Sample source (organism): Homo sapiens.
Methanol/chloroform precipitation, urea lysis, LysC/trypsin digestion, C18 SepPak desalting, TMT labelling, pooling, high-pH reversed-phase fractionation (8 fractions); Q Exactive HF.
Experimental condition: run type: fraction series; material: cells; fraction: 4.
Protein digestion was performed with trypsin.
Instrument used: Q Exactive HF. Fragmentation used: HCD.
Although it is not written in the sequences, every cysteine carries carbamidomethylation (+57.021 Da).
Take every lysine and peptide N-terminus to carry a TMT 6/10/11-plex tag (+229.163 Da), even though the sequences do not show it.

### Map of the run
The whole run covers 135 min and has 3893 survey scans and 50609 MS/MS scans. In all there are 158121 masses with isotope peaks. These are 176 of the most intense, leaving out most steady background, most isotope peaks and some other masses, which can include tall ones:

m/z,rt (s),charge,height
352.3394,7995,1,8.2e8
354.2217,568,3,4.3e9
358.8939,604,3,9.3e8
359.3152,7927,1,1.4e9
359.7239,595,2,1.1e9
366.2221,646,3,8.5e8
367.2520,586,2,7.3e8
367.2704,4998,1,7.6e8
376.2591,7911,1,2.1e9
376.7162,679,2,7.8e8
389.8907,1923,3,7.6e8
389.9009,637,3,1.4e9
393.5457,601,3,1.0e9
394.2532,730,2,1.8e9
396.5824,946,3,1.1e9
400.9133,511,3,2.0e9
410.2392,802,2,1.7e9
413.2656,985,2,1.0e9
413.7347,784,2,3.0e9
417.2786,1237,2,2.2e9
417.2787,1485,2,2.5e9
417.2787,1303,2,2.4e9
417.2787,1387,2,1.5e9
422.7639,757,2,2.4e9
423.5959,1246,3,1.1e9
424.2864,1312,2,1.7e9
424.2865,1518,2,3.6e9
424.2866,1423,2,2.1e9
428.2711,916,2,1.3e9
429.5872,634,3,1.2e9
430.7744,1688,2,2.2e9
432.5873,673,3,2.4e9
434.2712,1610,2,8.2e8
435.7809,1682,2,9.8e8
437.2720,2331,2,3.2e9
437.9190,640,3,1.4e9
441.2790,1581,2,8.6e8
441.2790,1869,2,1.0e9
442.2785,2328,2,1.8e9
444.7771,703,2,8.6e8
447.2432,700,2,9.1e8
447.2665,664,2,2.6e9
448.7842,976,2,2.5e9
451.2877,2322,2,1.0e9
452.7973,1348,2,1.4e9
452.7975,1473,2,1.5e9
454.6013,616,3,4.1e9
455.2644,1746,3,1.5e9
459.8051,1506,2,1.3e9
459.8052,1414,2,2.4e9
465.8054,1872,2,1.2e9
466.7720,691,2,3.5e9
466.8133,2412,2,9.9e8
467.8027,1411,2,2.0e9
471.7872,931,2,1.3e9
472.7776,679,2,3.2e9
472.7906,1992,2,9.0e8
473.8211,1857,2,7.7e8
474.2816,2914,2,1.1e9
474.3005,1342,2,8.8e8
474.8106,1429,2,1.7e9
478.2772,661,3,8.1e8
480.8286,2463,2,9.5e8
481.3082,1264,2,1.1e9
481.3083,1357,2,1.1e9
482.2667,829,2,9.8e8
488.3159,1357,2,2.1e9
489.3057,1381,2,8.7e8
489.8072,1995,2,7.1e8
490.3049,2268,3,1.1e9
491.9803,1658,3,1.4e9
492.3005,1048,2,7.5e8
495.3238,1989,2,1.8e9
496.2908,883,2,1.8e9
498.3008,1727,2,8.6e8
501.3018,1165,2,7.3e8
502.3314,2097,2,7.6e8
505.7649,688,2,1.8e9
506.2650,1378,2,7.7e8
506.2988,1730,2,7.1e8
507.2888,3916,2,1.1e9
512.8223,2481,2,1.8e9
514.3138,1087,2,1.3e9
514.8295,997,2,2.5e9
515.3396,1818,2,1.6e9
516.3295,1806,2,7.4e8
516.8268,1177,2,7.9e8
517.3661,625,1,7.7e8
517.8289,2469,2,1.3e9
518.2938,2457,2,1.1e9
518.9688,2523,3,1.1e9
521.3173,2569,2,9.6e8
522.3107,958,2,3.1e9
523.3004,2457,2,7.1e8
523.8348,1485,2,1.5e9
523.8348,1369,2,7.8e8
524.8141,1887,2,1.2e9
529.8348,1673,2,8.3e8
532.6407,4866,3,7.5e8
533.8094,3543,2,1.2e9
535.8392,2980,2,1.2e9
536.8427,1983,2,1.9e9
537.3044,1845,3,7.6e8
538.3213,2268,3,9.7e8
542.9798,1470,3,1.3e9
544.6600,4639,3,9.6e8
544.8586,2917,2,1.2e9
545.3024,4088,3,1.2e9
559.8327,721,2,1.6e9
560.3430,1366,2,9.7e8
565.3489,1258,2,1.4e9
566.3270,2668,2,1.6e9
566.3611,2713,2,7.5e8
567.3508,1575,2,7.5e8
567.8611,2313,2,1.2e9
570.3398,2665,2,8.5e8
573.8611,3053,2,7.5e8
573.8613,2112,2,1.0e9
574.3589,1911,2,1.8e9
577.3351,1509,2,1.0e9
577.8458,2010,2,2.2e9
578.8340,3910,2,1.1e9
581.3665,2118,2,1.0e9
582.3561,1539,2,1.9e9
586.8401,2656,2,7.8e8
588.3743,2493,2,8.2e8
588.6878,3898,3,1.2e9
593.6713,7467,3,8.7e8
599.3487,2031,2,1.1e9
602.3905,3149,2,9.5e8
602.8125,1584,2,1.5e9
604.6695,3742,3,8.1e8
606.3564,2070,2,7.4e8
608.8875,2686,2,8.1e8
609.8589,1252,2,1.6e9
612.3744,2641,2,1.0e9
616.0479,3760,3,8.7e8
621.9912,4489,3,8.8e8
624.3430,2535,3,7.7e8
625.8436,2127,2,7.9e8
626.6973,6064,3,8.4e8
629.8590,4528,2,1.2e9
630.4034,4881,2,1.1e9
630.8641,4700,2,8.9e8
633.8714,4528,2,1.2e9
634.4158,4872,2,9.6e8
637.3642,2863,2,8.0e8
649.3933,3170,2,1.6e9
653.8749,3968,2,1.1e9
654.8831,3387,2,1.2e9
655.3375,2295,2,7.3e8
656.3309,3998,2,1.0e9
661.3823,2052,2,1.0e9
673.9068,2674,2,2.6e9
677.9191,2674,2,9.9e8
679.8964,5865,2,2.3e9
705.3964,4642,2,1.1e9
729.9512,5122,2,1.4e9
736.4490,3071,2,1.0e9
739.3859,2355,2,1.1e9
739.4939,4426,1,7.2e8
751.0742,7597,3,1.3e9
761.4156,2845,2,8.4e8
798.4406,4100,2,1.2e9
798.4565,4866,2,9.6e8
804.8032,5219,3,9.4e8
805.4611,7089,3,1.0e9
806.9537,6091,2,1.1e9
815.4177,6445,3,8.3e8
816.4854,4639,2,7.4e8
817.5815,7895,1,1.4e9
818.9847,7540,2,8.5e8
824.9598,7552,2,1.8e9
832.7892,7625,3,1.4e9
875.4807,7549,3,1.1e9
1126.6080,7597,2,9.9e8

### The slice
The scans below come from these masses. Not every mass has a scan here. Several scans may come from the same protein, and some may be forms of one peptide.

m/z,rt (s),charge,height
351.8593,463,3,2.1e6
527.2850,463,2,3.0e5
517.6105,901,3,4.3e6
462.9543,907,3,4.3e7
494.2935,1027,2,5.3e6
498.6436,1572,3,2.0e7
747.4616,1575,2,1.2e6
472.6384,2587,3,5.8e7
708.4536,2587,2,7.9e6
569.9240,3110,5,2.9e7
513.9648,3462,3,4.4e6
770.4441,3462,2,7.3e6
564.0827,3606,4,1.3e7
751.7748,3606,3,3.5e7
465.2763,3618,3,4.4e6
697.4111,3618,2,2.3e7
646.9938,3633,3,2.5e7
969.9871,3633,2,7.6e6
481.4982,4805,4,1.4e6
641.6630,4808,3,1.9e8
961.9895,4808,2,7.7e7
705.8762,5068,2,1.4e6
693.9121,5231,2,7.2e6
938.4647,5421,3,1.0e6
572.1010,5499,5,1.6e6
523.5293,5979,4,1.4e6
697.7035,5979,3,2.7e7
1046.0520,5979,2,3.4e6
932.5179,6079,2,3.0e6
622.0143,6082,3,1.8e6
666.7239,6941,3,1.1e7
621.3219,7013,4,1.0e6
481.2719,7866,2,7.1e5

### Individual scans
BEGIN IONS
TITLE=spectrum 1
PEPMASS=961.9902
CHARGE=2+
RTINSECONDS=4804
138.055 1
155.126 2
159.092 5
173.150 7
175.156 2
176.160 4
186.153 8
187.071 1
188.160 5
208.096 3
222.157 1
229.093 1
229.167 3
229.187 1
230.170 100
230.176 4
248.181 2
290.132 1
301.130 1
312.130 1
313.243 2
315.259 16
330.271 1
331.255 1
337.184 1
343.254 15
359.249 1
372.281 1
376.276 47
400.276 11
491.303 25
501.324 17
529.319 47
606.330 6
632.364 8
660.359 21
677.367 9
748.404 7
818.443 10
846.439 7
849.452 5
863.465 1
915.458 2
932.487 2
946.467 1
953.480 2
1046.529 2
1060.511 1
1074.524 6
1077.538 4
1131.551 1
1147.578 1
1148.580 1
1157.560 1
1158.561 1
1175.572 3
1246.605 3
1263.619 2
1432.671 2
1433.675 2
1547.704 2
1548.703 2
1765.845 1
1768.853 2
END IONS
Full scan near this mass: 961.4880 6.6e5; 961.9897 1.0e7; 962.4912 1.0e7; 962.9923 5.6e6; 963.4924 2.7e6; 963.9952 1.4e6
Call: LGEMWNNTAADDK (0.99)
From: High mobility group protein B1 (HMGB1, P09429) (or a close relative)
Fragment ions:
376.276	y1
491.303	y2
606.330	y3
677.367	y4
748.404	y5
849.452	y6
1077.538	y8
1263.619	y9
343.254	b1
400.276	b2
529.319	b3
660.359	b4
846.439	b5
1074.524	b7
1175.572	b8
1246.605	b9
1432.671	b11
1547.704	b12
359.249	y1-NH3
946.467	y7-NH3
1060.511	y8-NH3
1157.560	b8-H2O
315.259	a1
372.281	a2
501.324	a3
632.364	a4
818.443	a5
1046.529	a7
1147.578	a8
953.480	parent-NH3++
187.071	GE internal
229.093	NN internal
301.130	WN internal
159.092	imm. W
230.170	tag ion
1148.580	a8 isotope
1158.561	b8-H2O isotope
1433.675	b11 isotope
1548.703	b12 isotope

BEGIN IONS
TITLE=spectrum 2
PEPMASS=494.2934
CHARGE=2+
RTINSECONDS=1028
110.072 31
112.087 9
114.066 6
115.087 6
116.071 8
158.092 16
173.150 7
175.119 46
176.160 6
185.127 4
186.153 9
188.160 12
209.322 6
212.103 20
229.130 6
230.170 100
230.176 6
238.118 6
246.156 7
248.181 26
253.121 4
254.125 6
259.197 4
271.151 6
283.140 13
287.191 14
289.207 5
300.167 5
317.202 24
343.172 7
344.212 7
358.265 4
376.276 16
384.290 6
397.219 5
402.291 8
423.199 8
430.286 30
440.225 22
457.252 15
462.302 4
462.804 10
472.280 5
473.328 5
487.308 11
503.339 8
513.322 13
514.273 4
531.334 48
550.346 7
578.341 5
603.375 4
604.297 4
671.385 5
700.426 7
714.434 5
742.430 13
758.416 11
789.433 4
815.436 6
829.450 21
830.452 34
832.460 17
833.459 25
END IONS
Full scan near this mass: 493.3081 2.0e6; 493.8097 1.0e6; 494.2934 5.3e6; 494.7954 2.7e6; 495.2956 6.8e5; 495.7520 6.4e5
Call: SLTPNAR (0.95)
From: Origin recognition complex subunit 2 (ORC2, Q13416)
Fragment ions:
175.119	y1
246.156	y2
457.252	y4
229.130	y4++
671.385	y6
317.202	b1
430.286	b2
531.334	b3
742.430	b5
158.092	y1-NH3
343.172	y3-NH3
440.225	y4-NH3
513.322	b3-H2O
289.207	a1
402.291	a2
503.339	a3
714.434	a5
283.140	PNA internal
112.087	imm. R-NH3
230.170	tag ion

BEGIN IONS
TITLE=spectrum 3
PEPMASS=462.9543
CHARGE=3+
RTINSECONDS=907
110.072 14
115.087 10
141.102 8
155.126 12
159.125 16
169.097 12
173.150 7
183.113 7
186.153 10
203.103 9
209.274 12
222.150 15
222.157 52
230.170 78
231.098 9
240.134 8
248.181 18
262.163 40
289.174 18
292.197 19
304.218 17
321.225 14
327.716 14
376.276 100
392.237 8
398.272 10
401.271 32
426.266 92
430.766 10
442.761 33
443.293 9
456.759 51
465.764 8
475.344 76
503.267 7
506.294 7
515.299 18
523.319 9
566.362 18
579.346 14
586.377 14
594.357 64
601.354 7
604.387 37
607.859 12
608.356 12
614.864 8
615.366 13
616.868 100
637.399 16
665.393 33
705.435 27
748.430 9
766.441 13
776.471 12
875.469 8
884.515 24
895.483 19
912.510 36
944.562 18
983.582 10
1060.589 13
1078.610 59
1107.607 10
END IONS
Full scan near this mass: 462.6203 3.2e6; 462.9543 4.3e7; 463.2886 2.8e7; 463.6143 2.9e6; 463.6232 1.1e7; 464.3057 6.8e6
Call: GRPAATEVK (0.99)
From: PC4 and SFRS1-interacting protein (PSIP1, O75475)
Fragment ions:
376.276	y1
475.344	y2
604.387	y3
705.435	y4
776.471	y5
944.562	y7
443.293	b2
222.150	b2++
392.237	b6++
912.510	b7
456.759	b7++
506.294	b8++
586.377	y3-H2O
426.266	b2-NH3
523.319	b3-NH3
262.163	b3-NH3++
594.357	b4-NH3
665.393	b5-NH3
766.441	b6-NH3
895.483	b7-NH3
884.515	a7
141.102	PA-CO internal
169.097	PA internal
203.103	TE-CO internal
231.098	TE internal
240.134	PAA internal
230.170	tag ion

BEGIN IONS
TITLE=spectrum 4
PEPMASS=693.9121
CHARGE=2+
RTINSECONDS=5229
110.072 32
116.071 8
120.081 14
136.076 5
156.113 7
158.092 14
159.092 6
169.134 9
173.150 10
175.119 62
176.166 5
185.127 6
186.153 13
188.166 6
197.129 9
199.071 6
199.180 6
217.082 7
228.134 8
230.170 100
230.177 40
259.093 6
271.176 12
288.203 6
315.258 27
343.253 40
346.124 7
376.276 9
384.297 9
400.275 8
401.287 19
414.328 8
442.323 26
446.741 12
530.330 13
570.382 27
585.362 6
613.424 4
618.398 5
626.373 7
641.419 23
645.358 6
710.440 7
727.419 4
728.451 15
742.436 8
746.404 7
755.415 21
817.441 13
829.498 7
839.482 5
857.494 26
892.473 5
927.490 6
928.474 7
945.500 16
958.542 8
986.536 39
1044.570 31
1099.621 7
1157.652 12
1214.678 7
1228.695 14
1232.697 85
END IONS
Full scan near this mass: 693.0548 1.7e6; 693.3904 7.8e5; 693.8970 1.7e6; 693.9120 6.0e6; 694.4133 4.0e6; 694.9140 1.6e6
Call: LVQASEELLR (0.99)
From: Nucleoside diphosphate kinase 3 (NME3, Q13232)
Fragment ions:
175.119	y1
288.203	y2
401.287	y3
530.330	y4
746.404	y6
817.441	y7
945.500	y8
1044.570	y9
343.253	b1
442.323	b2
570.382	b3
641.419	b4
728.451	b5
857.494	b6
986.536	b7
1099.621	b8
158.092	y1-NH3
271.176	y2-NH3
927.490	y8-H2O
928.474	y8-NH3
710.440	b5-H2O
839.482	b6-H2O
315.258	a1
414.328	a2
613.424	a4
829.498	a6
958.542	a7
199.071	SE-H2O internal
217.082	SE internal
228.134	VQ internal
259.093	EE internal
346.124	SEE internal
230.170	tag ion

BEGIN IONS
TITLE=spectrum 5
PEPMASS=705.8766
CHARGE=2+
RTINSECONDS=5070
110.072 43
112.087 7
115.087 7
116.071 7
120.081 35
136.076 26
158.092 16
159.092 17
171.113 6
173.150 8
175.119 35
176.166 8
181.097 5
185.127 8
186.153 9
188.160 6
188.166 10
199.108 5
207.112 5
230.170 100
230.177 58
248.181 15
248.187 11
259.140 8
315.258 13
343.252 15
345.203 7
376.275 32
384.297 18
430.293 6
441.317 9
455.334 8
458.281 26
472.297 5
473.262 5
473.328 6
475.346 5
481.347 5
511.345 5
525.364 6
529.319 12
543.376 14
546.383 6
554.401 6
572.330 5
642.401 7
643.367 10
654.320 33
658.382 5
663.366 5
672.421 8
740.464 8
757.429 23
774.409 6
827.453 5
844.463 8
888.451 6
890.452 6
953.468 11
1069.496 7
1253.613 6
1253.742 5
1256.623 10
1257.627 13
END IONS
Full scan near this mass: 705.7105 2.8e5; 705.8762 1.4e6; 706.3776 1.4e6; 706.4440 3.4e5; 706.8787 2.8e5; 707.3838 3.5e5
Call: LDALDSFGSTR (0.99)
From: Zinc finger CCCH domain-containing protein 7B (ZC3H7B, Q9UGR2)
Fragment ions:
175.119	y1
654.320	y6
953.468	y9
343.252	b1
458.281	b2
529.319	b3
642.401	b4
757.429	b5
844.463	b6
158.092	y1-NH3
259.140	y2-NH3
315.258	a1
112.087	imm. R-NH3
120.081	imm. F
230.170	tag ion

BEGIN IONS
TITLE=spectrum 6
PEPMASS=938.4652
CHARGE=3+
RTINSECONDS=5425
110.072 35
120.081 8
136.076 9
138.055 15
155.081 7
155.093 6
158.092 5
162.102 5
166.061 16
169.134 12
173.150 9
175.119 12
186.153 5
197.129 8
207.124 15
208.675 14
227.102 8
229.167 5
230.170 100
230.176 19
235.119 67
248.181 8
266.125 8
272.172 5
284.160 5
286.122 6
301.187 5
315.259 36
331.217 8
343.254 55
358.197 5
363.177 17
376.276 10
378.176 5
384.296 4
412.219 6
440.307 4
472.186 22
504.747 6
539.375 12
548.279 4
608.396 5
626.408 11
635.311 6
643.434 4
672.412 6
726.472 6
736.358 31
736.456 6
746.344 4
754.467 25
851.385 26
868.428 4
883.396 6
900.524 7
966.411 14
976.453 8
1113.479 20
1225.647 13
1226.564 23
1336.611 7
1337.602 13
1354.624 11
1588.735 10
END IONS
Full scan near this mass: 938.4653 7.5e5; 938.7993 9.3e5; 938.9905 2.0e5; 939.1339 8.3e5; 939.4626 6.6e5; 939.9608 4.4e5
Call: IPVSQPGMADPHQLFDDTSSAQSR (0.99)
From: Protein YIF1B (YIF1B, Q5BJH7)
Fragment ions:
175.119	y1
548.279	y5
635.311	y6
736.358	y7
851.385	y8
966.411	y9
1113.479	y10
1226.564	y11
1354.624	y12
746.344	y13++
1588.735	y14
343.254	b1
440.307	b2
539.375	b3
626.408	b4
754.467	b5
1225.647	b10
158.092	y1-NH3
1336.611	y12-H2O
1337.602	y12-NH3
608.396	b4-H2O
736.456	b5-H2O
315.259	a1
726.472	a5
155.081	PG internal
169.134	PV-CO internal
197.129	PV internal
207.124	PH-CO internal
235.119	PH internal
266.125	HQ internal
284.160	PVS internal
286.122	PGM internal
363.177	PHQ internal
412.219	PVSQ internal
472.186	PGMAD internal
110.072	imm. H
120.081	imm. F
230.170	tag ion

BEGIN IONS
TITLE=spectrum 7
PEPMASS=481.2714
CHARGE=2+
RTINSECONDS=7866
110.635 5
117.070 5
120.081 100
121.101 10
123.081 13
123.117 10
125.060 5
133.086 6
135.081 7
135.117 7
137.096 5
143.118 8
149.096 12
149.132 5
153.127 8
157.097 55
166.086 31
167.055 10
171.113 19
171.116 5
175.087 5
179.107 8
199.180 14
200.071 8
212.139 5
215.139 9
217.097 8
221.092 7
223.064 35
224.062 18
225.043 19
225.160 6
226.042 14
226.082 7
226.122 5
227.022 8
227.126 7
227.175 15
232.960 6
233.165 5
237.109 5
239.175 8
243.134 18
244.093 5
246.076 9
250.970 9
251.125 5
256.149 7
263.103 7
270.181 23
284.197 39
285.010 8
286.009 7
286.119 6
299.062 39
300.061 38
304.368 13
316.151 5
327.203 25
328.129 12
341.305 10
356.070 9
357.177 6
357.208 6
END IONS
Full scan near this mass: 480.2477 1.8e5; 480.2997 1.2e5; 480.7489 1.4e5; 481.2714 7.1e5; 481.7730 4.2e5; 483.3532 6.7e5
Call: none found

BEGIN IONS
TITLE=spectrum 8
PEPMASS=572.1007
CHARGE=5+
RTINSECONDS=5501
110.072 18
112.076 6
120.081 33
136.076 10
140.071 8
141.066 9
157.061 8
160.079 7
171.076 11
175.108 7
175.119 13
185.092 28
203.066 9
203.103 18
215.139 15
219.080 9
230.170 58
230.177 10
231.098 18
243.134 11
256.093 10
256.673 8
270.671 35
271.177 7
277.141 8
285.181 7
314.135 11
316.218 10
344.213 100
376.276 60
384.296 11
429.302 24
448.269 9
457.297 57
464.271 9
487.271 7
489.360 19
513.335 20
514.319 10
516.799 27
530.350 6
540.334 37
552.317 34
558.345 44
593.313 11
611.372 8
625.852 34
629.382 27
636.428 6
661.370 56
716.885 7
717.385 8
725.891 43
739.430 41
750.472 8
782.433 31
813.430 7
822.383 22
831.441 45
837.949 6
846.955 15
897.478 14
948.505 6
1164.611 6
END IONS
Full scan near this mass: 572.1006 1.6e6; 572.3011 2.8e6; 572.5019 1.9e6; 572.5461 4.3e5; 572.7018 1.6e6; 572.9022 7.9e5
Call: NLTASDMTTELEAFAHRPEHK (0.99)
From: Caspase-1 (CASP1, P29466)
Fragment ions:
376.276	y1
513.335	y2
739.430	y4
448.269	y5++
516.799	y6++
552.317	y7++
625.852	y8++
661.370	y9++
725.891	y10++
782.433	y11++
846.955	y12++
897.478	y13++
344.213	b1
457.297	b2
558.345	b3
629.382	b4
831.441	b6
716.885	y10-H2O++
837.949	y12-H2O++
540.334	b3-H2O
611.372	b4-H2O
813.430	b6-H2O
316.218	a1
429.302	a2
530.350	a3
175.108	TT-CO internal
185.092	TT-H2O internal
203.066	SD internal
203.103	TT internal
215.139	LT internal
231.098	TE internal
243.134	EL internal
110.072	imm. H
120.081	imm. F
230.170	tag ion
717.385	y10-H2O++ isotope

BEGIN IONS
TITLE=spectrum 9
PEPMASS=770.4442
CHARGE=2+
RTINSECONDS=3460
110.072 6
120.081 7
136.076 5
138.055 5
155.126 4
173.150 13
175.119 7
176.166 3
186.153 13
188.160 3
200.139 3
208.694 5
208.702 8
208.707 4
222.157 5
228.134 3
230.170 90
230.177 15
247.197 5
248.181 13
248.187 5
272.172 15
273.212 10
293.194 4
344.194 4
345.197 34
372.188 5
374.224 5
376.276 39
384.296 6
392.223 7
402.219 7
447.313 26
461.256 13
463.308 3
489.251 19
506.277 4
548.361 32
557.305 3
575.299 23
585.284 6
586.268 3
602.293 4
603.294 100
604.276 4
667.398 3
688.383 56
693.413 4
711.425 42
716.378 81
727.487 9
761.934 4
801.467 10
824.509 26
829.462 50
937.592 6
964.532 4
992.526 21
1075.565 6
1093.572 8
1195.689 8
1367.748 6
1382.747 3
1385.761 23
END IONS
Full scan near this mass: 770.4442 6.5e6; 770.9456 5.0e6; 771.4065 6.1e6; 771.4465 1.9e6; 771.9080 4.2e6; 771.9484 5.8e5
Call: DGSNIIYTAK (0.99)
From: DnaJ homolog subfamily B member 4 (DNAJB4, Q9UDY4)
Fragment ions:
376.276	y1
447.313	y2
548.361	y3
711.425	y4
824.509	y5
937.592	y6
1195.689	y9
345.197	b1
402.219	b2
489.251	b3
603.294	b4
716.378	b5
829.462	b6
992.526	b7
1093.572	b8
693.413	y4-H2O
585.284	b4-H2O
586.268	b4-NH3
1075.565	b8-H2O
374.224	a2
461.256	a3
575.299	a4
688.383	a5
801.467	a6
964.532	a7
761.934	parent-NH3++
200.139	NI-CO internal
228.134	NI internal
372.188	GSNI internal
136.076	imm. Y
230.170	tag ion

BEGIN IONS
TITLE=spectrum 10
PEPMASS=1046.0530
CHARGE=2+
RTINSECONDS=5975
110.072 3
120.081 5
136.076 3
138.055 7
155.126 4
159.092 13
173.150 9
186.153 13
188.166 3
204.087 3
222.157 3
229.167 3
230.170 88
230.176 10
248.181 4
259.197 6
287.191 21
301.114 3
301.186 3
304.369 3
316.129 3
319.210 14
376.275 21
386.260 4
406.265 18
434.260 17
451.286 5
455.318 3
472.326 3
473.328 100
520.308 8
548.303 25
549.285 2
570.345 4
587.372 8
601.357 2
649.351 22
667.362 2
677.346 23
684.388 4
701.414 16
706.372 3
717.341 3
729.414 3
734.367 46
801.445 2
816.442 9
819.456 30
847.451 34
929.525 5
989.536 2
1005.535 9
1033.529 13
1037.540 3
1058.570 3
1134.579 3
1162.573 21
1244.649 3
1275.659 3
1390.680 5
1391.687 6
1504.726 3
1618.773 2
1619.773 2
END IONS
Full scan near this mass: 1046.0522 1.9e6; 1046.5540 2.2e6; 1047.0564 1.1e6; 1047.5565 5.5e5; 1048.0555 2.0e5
Call: GFNEGLWEIDNNPK (0.99)
From: PC4 and SFRS1-interacting protein (PSIP1, O75475)
Fragment ions:
376.275	y1
473.328	y2
587.372	y3
701.414	y4
816.442	y5
929.525	y6
1058.570	y7
1244.649	y8
287.191	b1
434.260	b2
548.303	b3
677.346	b4
734.367	b5
847.451	b6
1033.529	b7
1162.573	b8
1275.659	b9
1390.680	b10
1504.726	b11
1618.773	b12
455.318	y2-H2O
570.345	y3-NH3
684.388	y4-NH3
717.341	b5-NH3
259.197	a1
406.265	a2
520.308	a3
649.351	a4
706.372	a5
819.456	a6
1005.535	a7
1134.579	a8
1037.540	parent-NH3++
301.114	NEG internal
316.129	WE internal
120.081	imm. F
159.092	imm. W
230.170	tag ion
1391.687	b10 isotope
1619.773	b12 isotope

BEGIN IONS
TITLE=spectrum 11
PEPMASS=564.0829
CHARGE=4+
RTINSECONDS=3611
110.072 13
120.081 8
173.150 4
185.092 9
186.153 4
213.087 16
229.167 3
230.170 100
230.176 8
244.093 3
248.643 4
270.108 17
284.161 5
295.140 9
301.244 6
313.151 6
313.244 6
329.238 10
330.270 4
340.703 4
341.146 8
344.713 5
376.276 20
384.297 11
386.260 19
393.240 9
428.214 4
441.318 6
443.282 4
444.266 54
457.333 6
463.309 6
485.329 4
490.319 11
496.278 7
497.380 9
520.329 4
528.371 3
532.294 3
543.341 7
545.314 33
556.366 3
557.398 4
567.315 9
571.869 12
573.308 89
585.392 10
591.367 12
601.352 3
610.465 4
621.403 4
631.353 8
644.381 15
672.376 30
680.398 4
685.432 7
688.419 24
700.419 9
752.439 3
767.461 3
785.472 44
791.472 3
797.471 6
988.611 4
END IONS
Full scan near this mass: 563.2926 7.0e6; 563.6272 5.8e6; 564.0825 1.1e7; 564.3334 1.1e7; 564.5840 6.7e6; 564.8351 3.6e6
Call: VDEVPDGAVKPPTNK (0.99)
From: PC4 and SFRS1-interacting protein (PSIP1, O75475)
Fragment ions:
376.276	y1
490.319	y2
591.367	y3
688.419	y4
344.713	y4++
785.472	y5
393.240	y5++
571.869	y6++
621.403	y7++
685.432	y9++
791.472	y11++
329.238	b1
444.266	b2
573.308	b3
672.376	b4
767.461	y5-H2O
301.244	a1
545.314	a3
644.381	a4
185.092	PD-CO internal
213.087	PD internal
244.093	DGA internal
270.108	PDG internal
295.140	PTN-H2O internal
313.151	PTN internal
341.146	PDGA internal
457.333	VK internal
528.371	AVK internal
585.392	GAVK internal
797.471	PDGAVK internal
230.170	tag ion

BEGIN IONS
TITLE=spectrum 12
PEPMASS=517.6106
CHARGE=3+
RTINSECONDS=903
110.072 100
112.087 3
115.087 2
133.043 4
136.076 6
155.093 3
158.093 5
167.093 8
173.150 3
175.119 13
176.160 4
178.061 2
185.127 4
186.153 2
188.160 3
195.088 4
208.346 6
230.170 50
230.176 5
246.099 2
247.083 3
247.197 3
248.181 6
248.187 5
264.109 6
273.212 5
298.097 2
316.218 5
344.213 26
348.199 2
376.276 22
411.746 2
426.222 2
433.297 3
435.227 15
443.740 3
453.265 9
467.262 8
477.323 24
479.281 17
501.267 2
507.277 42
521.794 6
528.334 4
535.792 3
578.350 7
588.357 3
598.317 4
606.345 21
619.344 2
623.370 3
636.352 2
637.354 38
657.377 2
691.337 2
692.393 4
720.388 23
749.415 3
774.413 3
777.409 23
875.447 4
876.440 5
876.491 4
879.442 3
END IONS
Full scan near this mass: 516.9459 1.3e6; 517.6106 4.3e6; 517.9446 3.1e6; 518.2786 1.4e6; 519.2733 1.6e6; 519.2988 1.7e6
Call: NYVNGHCTK (0.99)
From: Sphingosine-1-phosphate lyase 1 (SGPL1, O95470)
Fragment ions:
376.276	y1
477.323	y2
637.354	y3
774.413	y4
344.213	b1
507.277	b2
606.345	b3
720.388	b4
777.409	b5
619.344	y3-H2O
316.218	a1
479.281	a2
578.350	a3
692.393	a4
749.415	a5
167.093	GH-CO internal
195.088	GH internal
298.097	HC internal
110.072	imm. H
133.043	imm. C(cam)
136.076	imm. Y
230.170	tag ion

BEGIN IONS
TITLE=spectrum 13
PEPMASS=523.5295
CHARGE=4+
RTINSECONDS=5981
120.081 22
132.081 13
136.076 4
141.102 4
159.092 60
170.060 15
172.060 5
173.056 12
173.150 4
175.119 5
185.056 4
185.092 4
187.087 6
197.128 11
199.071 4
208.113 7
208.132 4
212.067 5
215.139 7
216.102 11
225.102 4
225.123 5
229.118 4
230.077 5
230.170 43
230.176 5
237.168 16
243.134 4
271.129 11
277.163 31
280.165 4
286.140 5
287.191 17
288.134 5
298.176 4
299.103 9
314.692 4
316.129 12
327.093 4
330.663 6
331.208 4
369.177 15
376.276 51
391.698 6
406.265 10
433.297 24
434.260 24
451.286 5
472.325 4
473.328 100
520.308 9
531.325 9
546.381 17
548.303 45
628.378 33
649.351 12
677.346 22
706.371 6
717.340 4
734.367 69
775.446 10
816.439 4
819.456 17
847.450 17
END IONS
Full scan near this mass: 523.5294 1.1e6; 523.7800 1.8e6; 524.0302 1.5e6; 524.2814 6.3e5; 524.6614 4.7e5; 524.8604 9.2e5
The same neutral mass as scan 10, at another charge and at about the same time. Shared peaks include scan 10's b2, b3, b4, b5, b6, y1, y2 and y5.
Call: GFNEGLWEIDNNPK (0.99)
From: PC4 and SFRS1-interacting protein (PSIP1, O75475)
Fragment ions:
376.276	y1
473.328	y2
237.168	y2++
816.439	y5
287.191	b1
434.260	b2
548.303	b3
677.346	b4
734.367	b5
847.450	b6
717.340	b5-NH3
406.265	a2
520.308	a3
649.351	a4
706.371	a5
819.456	a6
215.139	EI-CO internal
225.123	EI-H2O internal
229.118	ID internal
230.077	DN internal
243.134	EI internal
288.134	WE-CO internal
316.129	WE internal
120.081	imm. F
159.092	imm. W
230.170	tag ion

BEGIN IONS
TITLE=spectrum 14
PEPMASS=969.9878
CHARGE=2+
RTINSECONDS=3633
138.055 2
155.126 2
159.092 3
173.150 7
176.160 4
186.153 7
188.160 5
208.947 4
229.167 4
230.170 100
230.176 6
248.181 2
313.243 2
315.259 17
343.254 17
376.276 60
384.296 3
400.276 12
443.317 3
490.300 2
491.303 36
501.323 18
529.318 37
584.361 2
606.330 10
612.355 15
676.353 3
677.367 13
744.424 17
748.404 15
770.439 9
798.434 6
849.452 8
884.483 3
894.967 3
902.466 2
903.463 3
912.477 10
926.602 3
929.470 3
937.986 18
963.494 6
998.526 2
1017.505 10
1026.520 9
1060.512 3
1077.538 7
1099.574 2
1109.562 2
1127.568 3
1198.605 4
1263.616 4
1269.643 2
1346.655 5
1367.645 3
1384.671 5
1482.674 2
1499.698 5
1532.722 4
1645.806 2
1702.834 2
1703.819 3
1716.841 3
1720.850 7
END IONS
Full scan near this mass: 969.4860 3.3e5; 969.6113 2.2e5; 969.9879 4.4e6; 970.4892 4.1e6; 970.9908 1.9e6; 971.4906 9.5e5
Against scan 1, the neutral mass is about 16.00 Da heavier. Recurring here: that scan's y1, y2, y3, y4, y5, y6, y8 and y9. Moved by the same mass: scan 1's b4 to 676.353.
Call: LGEM(ox)WNNTAADDK (0.99)
From: High mobility group protein B1 (HMGB1, P09429) (or a close relative)
Fragment ions:
376.276	y1
491.303	y2
606.330	y3
677.367	y4
748.404	y5
849.452	y6
963.494	y7
1077.538	y8
1263.616	y9
343.254	b1
400.276	b2
529.318	b3
676.353	b4
1060.512	y8-NH3
1346.655	y10-CH4SO
1532.722	y12-CH4SO
612.355	b4-CH4SO
798.434	b5-CH4SO
912.477	b6-CH4SO
1026.520	b7-CH4SO
1127.568	b8-CH4SO
1198.605	b9-CH4SO
1269.643	b10-CH4SO
1384.671	b11-CH4SO
1499.698	b12-CH4SO
315.259	a1
501.323	a3
937.986	parent-CH4SO++
159.092	imm. W
230.170	tag ion

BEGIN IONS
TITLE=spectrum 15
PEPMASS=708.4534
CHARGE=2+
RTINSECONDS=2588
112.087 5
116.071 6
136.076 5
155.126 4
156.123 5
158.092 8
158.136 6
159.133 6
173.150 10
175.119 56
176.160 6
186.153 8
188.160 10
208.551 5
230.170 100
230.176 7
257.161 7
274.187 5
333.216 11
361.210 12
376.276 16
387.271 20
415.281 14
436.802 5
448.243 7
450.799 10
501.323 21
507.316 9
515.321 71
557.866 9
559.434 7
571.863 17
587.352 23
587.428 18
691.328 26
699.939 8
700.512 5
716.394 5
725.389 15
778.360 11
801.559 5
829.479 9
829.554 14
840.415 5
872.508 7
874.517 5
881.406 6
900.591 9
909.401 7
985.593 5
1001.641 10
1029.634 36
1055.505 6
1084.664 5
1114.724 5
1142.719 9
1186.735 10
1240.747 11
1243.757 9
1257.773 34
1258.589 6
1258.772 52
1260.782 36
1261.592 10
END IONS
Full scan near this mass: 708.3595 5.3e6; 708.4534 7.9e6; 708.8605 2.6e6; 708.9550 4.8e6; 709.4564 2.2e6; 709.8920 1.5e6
Call: KIEAEIVR (0.99)
From: Sphingosine-1-phosphate lyase 1 (SGPL1, O95470)
Fragment ions:
175.119	y1
274.187	y2
387.271	y3
587.352	y5
716.394	y6
829.479	y7
587.428	b1
700.512	b2
829.554	b3
900.591	b4
450.799	b4++
1029.634	b5
515.321	b5++
1142.719	b6
571.863	b6++
158.092	y1-NH3
257.161	y2-NH3
559.434	a1
801.559	a3
1001.641	a5
1114.724	a6
699.939	parent-NH3++
112.087	imm. R-NH3
230.170	tag ion
Likely also present: MSQDSMMK/2 at m/z 708.36, with y1 376.276, b2 448.243, y2 507.316, b4 691.328, y4 725.389, b5 778.360, y5 840.415, b6 909.401, y7 1055.505

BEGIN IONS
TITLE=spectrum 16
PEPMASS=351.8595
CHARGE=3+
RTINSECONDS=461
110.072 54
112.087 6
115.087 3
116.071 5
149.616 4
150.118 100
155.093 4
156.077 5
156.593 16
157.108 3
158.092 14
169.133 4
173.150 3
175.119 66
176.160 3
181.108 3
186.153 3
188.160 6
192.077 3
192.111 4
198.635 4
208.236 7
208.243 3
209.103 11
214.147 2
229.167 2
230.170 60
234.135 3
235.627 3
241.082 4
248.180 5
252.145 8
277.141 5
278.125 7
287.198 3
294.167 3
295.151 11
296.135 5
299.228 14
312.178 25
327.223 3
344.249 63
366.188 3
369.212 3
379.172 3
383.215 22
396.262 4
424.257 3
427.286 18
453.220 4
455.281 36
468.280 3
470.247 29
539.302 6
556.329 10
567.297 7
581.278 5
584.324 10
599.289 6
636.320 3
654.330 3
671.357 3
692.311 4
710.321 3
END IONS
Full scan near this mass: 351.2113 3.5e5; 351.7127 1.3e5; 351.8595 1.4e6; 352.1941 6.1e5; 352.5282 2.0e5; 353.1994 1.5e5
Call: PQESAHR (0.90)
Fragment ions:
175.119	y1
312.178	y2
156.593	y2++
383.215	y3
192.111	y3++
470.247	y4
235.627	y4++
599.289	y5
327.223	b1
455.281	b2
584.324	b3
671.357	b4
157.108	y1-H2O
158.092	y1-NH3
294.167	y2-H2O
295.151	y2-NH3
366.188	y3-NH3
453.220	y4-NH3
581.278	y5-H2O
710.321	y6-NH3
567.297	b3-NH3
654.330	b4-NH3
299.228	a1
427.286	a2
556.329	a3
181.108	AH-CO internal
209.103	AH internal
278.125	SAH-H2O internal
296.135	SAH internal
110.072	imm. H
112.087	imm. R-NH3
230.170	tag ion

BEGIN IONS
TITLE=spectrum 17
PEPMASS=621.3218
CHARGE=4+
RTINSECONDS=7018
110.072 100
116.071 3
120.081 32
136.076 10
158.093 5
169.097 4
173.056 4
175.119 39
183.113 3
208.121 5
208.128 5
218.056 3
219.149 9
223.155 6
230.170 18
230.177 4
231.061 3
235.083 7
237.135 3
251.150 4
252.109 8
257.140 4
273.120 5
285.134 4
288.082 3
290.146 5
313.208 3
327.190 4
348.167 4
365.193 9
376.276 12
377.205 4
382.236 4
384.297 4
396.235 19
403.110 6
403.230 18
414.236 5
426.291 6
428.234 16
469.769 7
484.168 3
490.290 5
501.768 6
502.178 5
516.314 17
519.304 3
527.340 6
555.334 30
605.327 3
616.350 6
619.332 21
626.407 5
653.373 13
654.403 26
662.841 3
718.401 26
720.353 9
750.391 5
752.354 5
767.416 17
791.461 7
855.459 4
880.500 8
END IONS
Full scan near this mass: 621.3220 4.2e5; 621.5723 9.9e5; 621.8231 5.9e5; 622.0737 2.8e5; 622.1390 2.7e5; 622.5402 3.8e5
Call: M(ox)LEVHFVGDDDVLNHILDR (0.99)
From: Origin recognition complex subunit 2 (ORC2, Q13416)
Fragment ions:
175.119	y1
290.146	y2
403.230	y3
516.314	y4
653.373	y5
327.190	y5++
767.416	y6
880.500	y7
377.205	b1
490.290	b2
619.332	b3
718.401	b4
855.459	b5
428.234	b5++
501.768	b6++
752.354	b11++
158.093	y1-NH3
273.120	y2-NH3
750.391	y6-NH3
426.291	b2-CH4SO
555.334	b3-CH4SO
654.403	b4-CH4SO
791.461	b5-CH4SO
173.056	GD internal
223.155	HI-CO internal
231.061	DD internal
237.135	VH internal
251.150	HI internal
252.109	NH internal
257.140	HF-CO internal
285.134	HF internal
288.082	GDD internal
365.193	LNH internal
403.110	GDDD internal
110.072	imm. H
120.081	imm. F
230.170	tag ion

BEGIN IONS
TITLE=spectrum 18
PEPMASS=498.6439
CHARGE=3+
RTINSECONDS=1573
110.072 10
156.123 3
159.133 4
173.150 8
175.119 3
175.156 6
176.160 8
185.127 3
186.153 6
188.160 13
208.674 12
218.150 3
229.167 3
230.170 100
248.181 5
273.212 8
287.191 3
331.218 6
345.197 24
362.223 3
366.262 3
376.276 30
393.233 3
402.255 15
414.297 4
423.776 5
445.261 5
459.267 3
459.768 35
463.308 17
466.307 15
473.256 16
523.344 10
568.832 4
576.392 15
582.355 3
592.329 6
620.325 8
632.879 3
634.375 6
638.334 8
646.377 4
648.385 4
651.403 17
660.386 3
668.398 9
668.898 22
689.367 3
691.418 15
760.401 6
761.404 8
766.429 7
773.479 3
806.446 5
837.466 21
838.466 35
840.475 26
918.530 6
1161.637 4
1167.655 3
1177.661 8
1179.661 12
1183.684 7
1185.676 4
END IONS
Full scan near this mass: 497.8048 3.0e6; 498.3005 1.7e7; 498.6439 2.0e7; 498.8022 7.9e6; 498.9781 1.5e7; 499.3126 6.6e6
Call: TKDDISK (0.99)
From: Sphingosine-1-phosphate lyase 1 (SGPL1, O95470)
Fragment ions:
376.276	y1
463.308	y2
576.392	y3
691.418	y4
806.446	y5
582.355	y6++
331.218	b1
402.255	b3++
918.530	b4
459.768	b4++
230.170	tag ion

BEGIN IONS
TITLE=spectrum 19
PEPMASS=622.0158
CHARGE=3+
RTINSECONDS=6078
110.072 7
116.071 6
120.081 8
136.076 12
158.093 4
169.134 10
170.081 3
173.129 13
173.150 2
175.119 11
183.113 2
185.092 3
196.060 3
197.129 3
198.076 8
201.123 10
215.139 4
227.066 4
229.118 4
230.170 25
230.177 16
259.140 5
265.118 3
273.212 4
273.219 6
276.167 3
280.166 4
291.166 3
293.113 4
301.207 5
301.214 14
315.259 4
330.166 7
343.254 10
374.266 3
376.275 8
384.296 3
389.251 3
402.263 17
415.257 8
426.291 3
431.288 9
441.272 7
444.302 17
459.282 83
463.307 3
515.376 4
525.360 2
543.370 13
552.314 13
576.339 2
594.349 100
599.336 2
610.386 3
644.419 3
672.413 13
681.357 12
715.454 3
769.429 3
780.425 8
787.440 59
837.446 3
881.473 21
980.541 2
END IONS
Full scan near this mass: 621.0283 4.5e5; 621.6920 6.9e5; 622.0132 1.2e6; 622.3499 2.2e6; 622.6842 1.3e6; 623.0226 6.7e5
Call: LTVEDPVTVEYITR (0.99)
From: Proteasome subunit alpha type-7 (PSMA7, O14818) (or a close relative)
Fragment ions:
175.119	y1
276.167	y2
389.251	y3
552.314	y4
681.357	y5
780.425	y6
881.473	y7
980.541	y8
343.254	b1
444.302	b2
543.370	b3
672.413	b4
787.440	b5
158.093	y1-NH3
259.140	y2-NH3
426.291	b2-H2O
525.360	b3-H2O
769.429	b5-H2O
315.259	a1
515.376	a3
644.419	a4
330.166	TVE internal
136.076	imm. Y
230.170	tag ion

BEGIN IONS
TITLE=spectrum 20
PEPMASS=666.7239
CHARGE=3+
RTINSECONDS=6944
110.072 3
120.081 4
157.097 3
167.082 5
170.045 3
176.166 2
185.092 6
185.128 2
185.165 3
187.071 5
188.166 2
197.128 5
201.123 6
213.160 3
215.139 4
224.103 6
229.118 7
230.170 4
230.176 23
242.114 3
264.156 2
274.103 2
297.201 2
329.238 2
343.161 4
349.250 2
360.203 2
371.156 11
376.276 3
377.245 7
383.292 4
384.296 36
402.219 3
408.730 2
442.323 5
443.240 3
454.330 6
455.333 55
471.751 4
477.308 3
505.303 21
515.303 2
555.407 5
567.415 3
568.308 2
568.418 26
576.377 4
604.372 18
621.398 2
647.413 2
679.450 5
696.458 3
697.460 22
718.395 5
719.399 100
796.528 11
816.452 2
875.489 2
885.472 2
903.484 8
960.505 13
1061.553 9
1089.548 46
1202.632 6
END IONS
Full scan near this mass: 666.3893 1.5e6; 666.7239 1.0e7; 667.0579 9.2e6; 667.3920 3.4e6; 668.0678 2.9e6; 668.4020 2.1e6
Call: no confident match

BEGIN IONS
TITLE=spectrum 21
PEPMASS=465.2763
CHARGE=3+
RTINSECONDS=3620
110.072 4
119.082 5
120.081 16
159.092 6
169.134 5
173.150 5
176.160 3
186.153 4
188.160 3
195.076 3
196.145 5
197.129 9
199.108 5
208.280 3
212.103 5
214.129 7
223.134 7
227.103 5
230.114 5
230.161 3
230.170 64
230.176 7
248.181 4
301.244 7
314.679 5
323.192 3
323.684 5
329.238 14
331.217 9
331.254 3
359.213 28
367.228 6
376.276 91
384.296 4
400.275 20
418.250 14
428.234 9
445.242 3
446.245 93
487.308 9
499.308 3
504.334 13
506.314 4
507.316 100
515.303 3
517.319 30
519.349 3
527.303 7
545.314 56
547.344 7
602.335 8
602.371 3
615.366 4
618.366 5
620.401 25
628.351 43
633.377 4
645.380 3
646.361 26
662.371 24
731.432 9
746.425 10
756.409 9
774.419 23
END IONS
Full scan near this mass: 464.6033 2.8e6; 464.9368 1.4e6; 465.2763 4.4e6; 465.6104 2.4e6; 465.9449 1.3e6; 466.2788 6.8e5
Call: ESVTQIMK (0.99)
From: Sphingosine-1-phosphate lyase 1 (SGPL1, O95470)
Fragment ions:
376.276	y1
507.316	y2
620.401	y3
359.213	b1
446.245	b2
545.314	b3
646.361	b4
774.419	b5
731.432	y4-NH3
428.234	b2-H2O
527.303	b3-H2O
628.351	b4-H2O
756.409	b5-H2O
331.217	a1
418.250	a2
517.319	a3
618.366	a4
746.425	a5
212.103	TQ-H2O internal
230.114	TQ internal
230.170	tag ion

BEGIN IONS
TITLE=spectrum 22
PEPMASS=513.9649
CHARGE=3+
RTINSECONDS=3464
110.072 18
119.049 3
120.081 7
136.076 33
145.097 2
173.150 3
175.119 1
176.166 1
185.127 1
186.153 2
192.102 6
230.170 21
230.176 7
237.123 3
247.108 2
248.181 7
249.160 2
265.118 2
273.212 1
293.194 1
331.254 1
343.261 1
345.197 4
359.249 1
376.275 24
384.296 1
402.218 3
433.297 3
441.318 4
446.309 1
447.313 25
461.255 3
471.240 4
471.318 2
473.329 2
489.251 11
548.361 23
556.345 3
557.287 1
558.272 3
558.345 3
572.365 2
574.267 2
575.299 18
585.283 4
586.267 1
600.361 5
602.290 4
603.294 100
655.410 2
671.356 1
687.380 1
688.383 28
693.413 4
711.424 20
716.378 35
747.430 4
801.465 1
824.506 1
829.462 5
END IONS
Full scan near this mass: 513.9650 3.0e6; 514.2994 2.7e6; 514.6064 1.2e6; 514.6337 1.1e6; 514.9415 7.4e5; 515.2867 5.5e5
Same neutral mass as scan 9, at another charge and at about the same time. Recurring here: that scan's b4, b5, b6, y1, y2, y3, y4 and y5.
Call: DGSNIIYTAK (0.99)
From: DnaJ homolog subfamily B member 4 (DNAJB4, Q9UDY4)
Fragment ions:
376.275	y1
447.313	y2
548.361	y3
711.424	y4
824.506	y5
345.197	b1
402.218	b2
489.251	b3
603.294	b4
716.378	b5
829.462	b6
359.249	y1-NH3
693.413	y4-H2O
471.240	b3-H2O
585.283	b4-H2O
586.267	b4-NH3
461.255	a3
575.299	a4
688.383	a5
801.465	a6
237.123	YT-CO internal
247.108	YT-H2O internal
265.118	YT internal
136.076	imm. Y
230.170	tag ion

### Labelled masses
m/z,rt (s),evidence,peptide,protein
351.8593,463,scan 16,PQESAHR,-
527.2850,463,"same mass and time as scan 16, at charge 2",PQESAHR,-
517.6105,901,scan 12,NYVNGHCTK,SGPL1
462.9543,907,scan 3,GRPAATEVK,PSIP1
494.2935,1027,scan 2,SLTPNAR,ORC2
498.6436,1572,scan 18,TKDDISK,SGPL1
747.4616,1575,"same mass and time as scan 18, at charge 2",TKDDISK,SGPL1
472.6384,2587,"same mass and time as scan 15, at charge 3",KIEAEIVR,SGPL1
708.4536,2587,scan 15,KIEAEIVR,SGPL1
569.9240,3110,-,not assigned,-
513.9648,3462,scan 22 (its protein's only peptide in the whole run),DGSNIIYTAK,DNAJB4 (rests on one peptide)
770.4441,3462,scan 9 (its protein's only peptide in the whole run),DGSNIIYTAK,DNAJB4 (rests on one peptide)
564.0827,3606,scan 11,VDEVPDGAVKPPTNK,PSIP1
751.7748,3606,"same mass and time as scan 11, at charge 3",VDEVPDGAVKPPTNK,PSIP1
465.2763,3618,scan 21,ESVTQIMK,SGPL1
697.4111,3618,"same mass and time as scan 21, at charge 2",ESVTQIMK,SGPL1
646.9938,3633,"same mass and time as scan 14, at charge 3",LGEM(ox)WNNTAADDK,HMGB1 (or a close relative)
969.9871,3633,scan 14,LGEM(ox)WNNTAADDK,HMGB1 (or a close relative)
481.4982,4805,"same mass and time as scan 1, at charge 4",LGEMWNNTAADDK,HMGB1 (or a close relative)
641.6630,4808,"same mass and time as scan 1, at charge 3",LGEMWNNTAADDK,HMGB1 (or a close relative)
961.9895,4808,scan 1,LGEMWNNTAADDK,HMGB1 (or a close relative)
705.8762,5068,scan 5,LDALDSFGSTR,ZC3H7B
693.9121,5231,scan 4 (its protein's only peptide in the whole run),LVQASEELLR,NME3 (rests on one peptide)
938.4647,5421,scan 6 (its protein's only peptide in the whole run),IPVSQPGMADPHQLFDDTSSAQSR,YIF1B (rests on one peptide)
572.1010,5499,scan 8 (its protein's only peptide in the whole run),NLTASDMTTELEAFAHRPEHK,CASP1 (rests on one peptide)
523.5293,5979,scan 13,GFNEGLWEIDNNPK,PSIP1
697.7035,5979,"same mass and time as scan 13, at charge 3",GFNEGLWEIDNNPK,PSIP1
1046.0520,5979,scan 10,GFNEGLWEIDNNPK,PSIP1
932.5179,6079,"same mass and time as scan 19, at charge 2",LTVEDPVTVEYITR,PSMA7 (or a close relative)
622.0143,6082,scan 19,LTVEDPVTVEYITR,PSMA7 (or a close relative)
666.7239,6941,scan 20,not assigned,-
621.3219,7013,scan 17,M(ox)LEVHFVGDDDVLNHILDR,ORC2
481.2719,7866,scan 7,not assigned,-

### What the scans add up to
- Scans 2 and 17: 2 peptides of Origin recognition complex subunit 2 (ORC2, Q13416). These scans cover residues 11-29 and 483-489 of its 577 residues.
- Scans 3, 10, 11 and 13: 3 peptides of PC4 and SFRS1-interacting protein (PSIP1, O75475). These scans cover residues 25-39, 76-89 and 181-189 of its 530 residues.
- Scans 12, 15, 18 and 21: 4 peptides of Sphingosine-1-phosphate lyase 1 (SGPL1, O95470). These scans cover residues 28-36, 95-101, 183-190 and 506-513 of its 568 residues.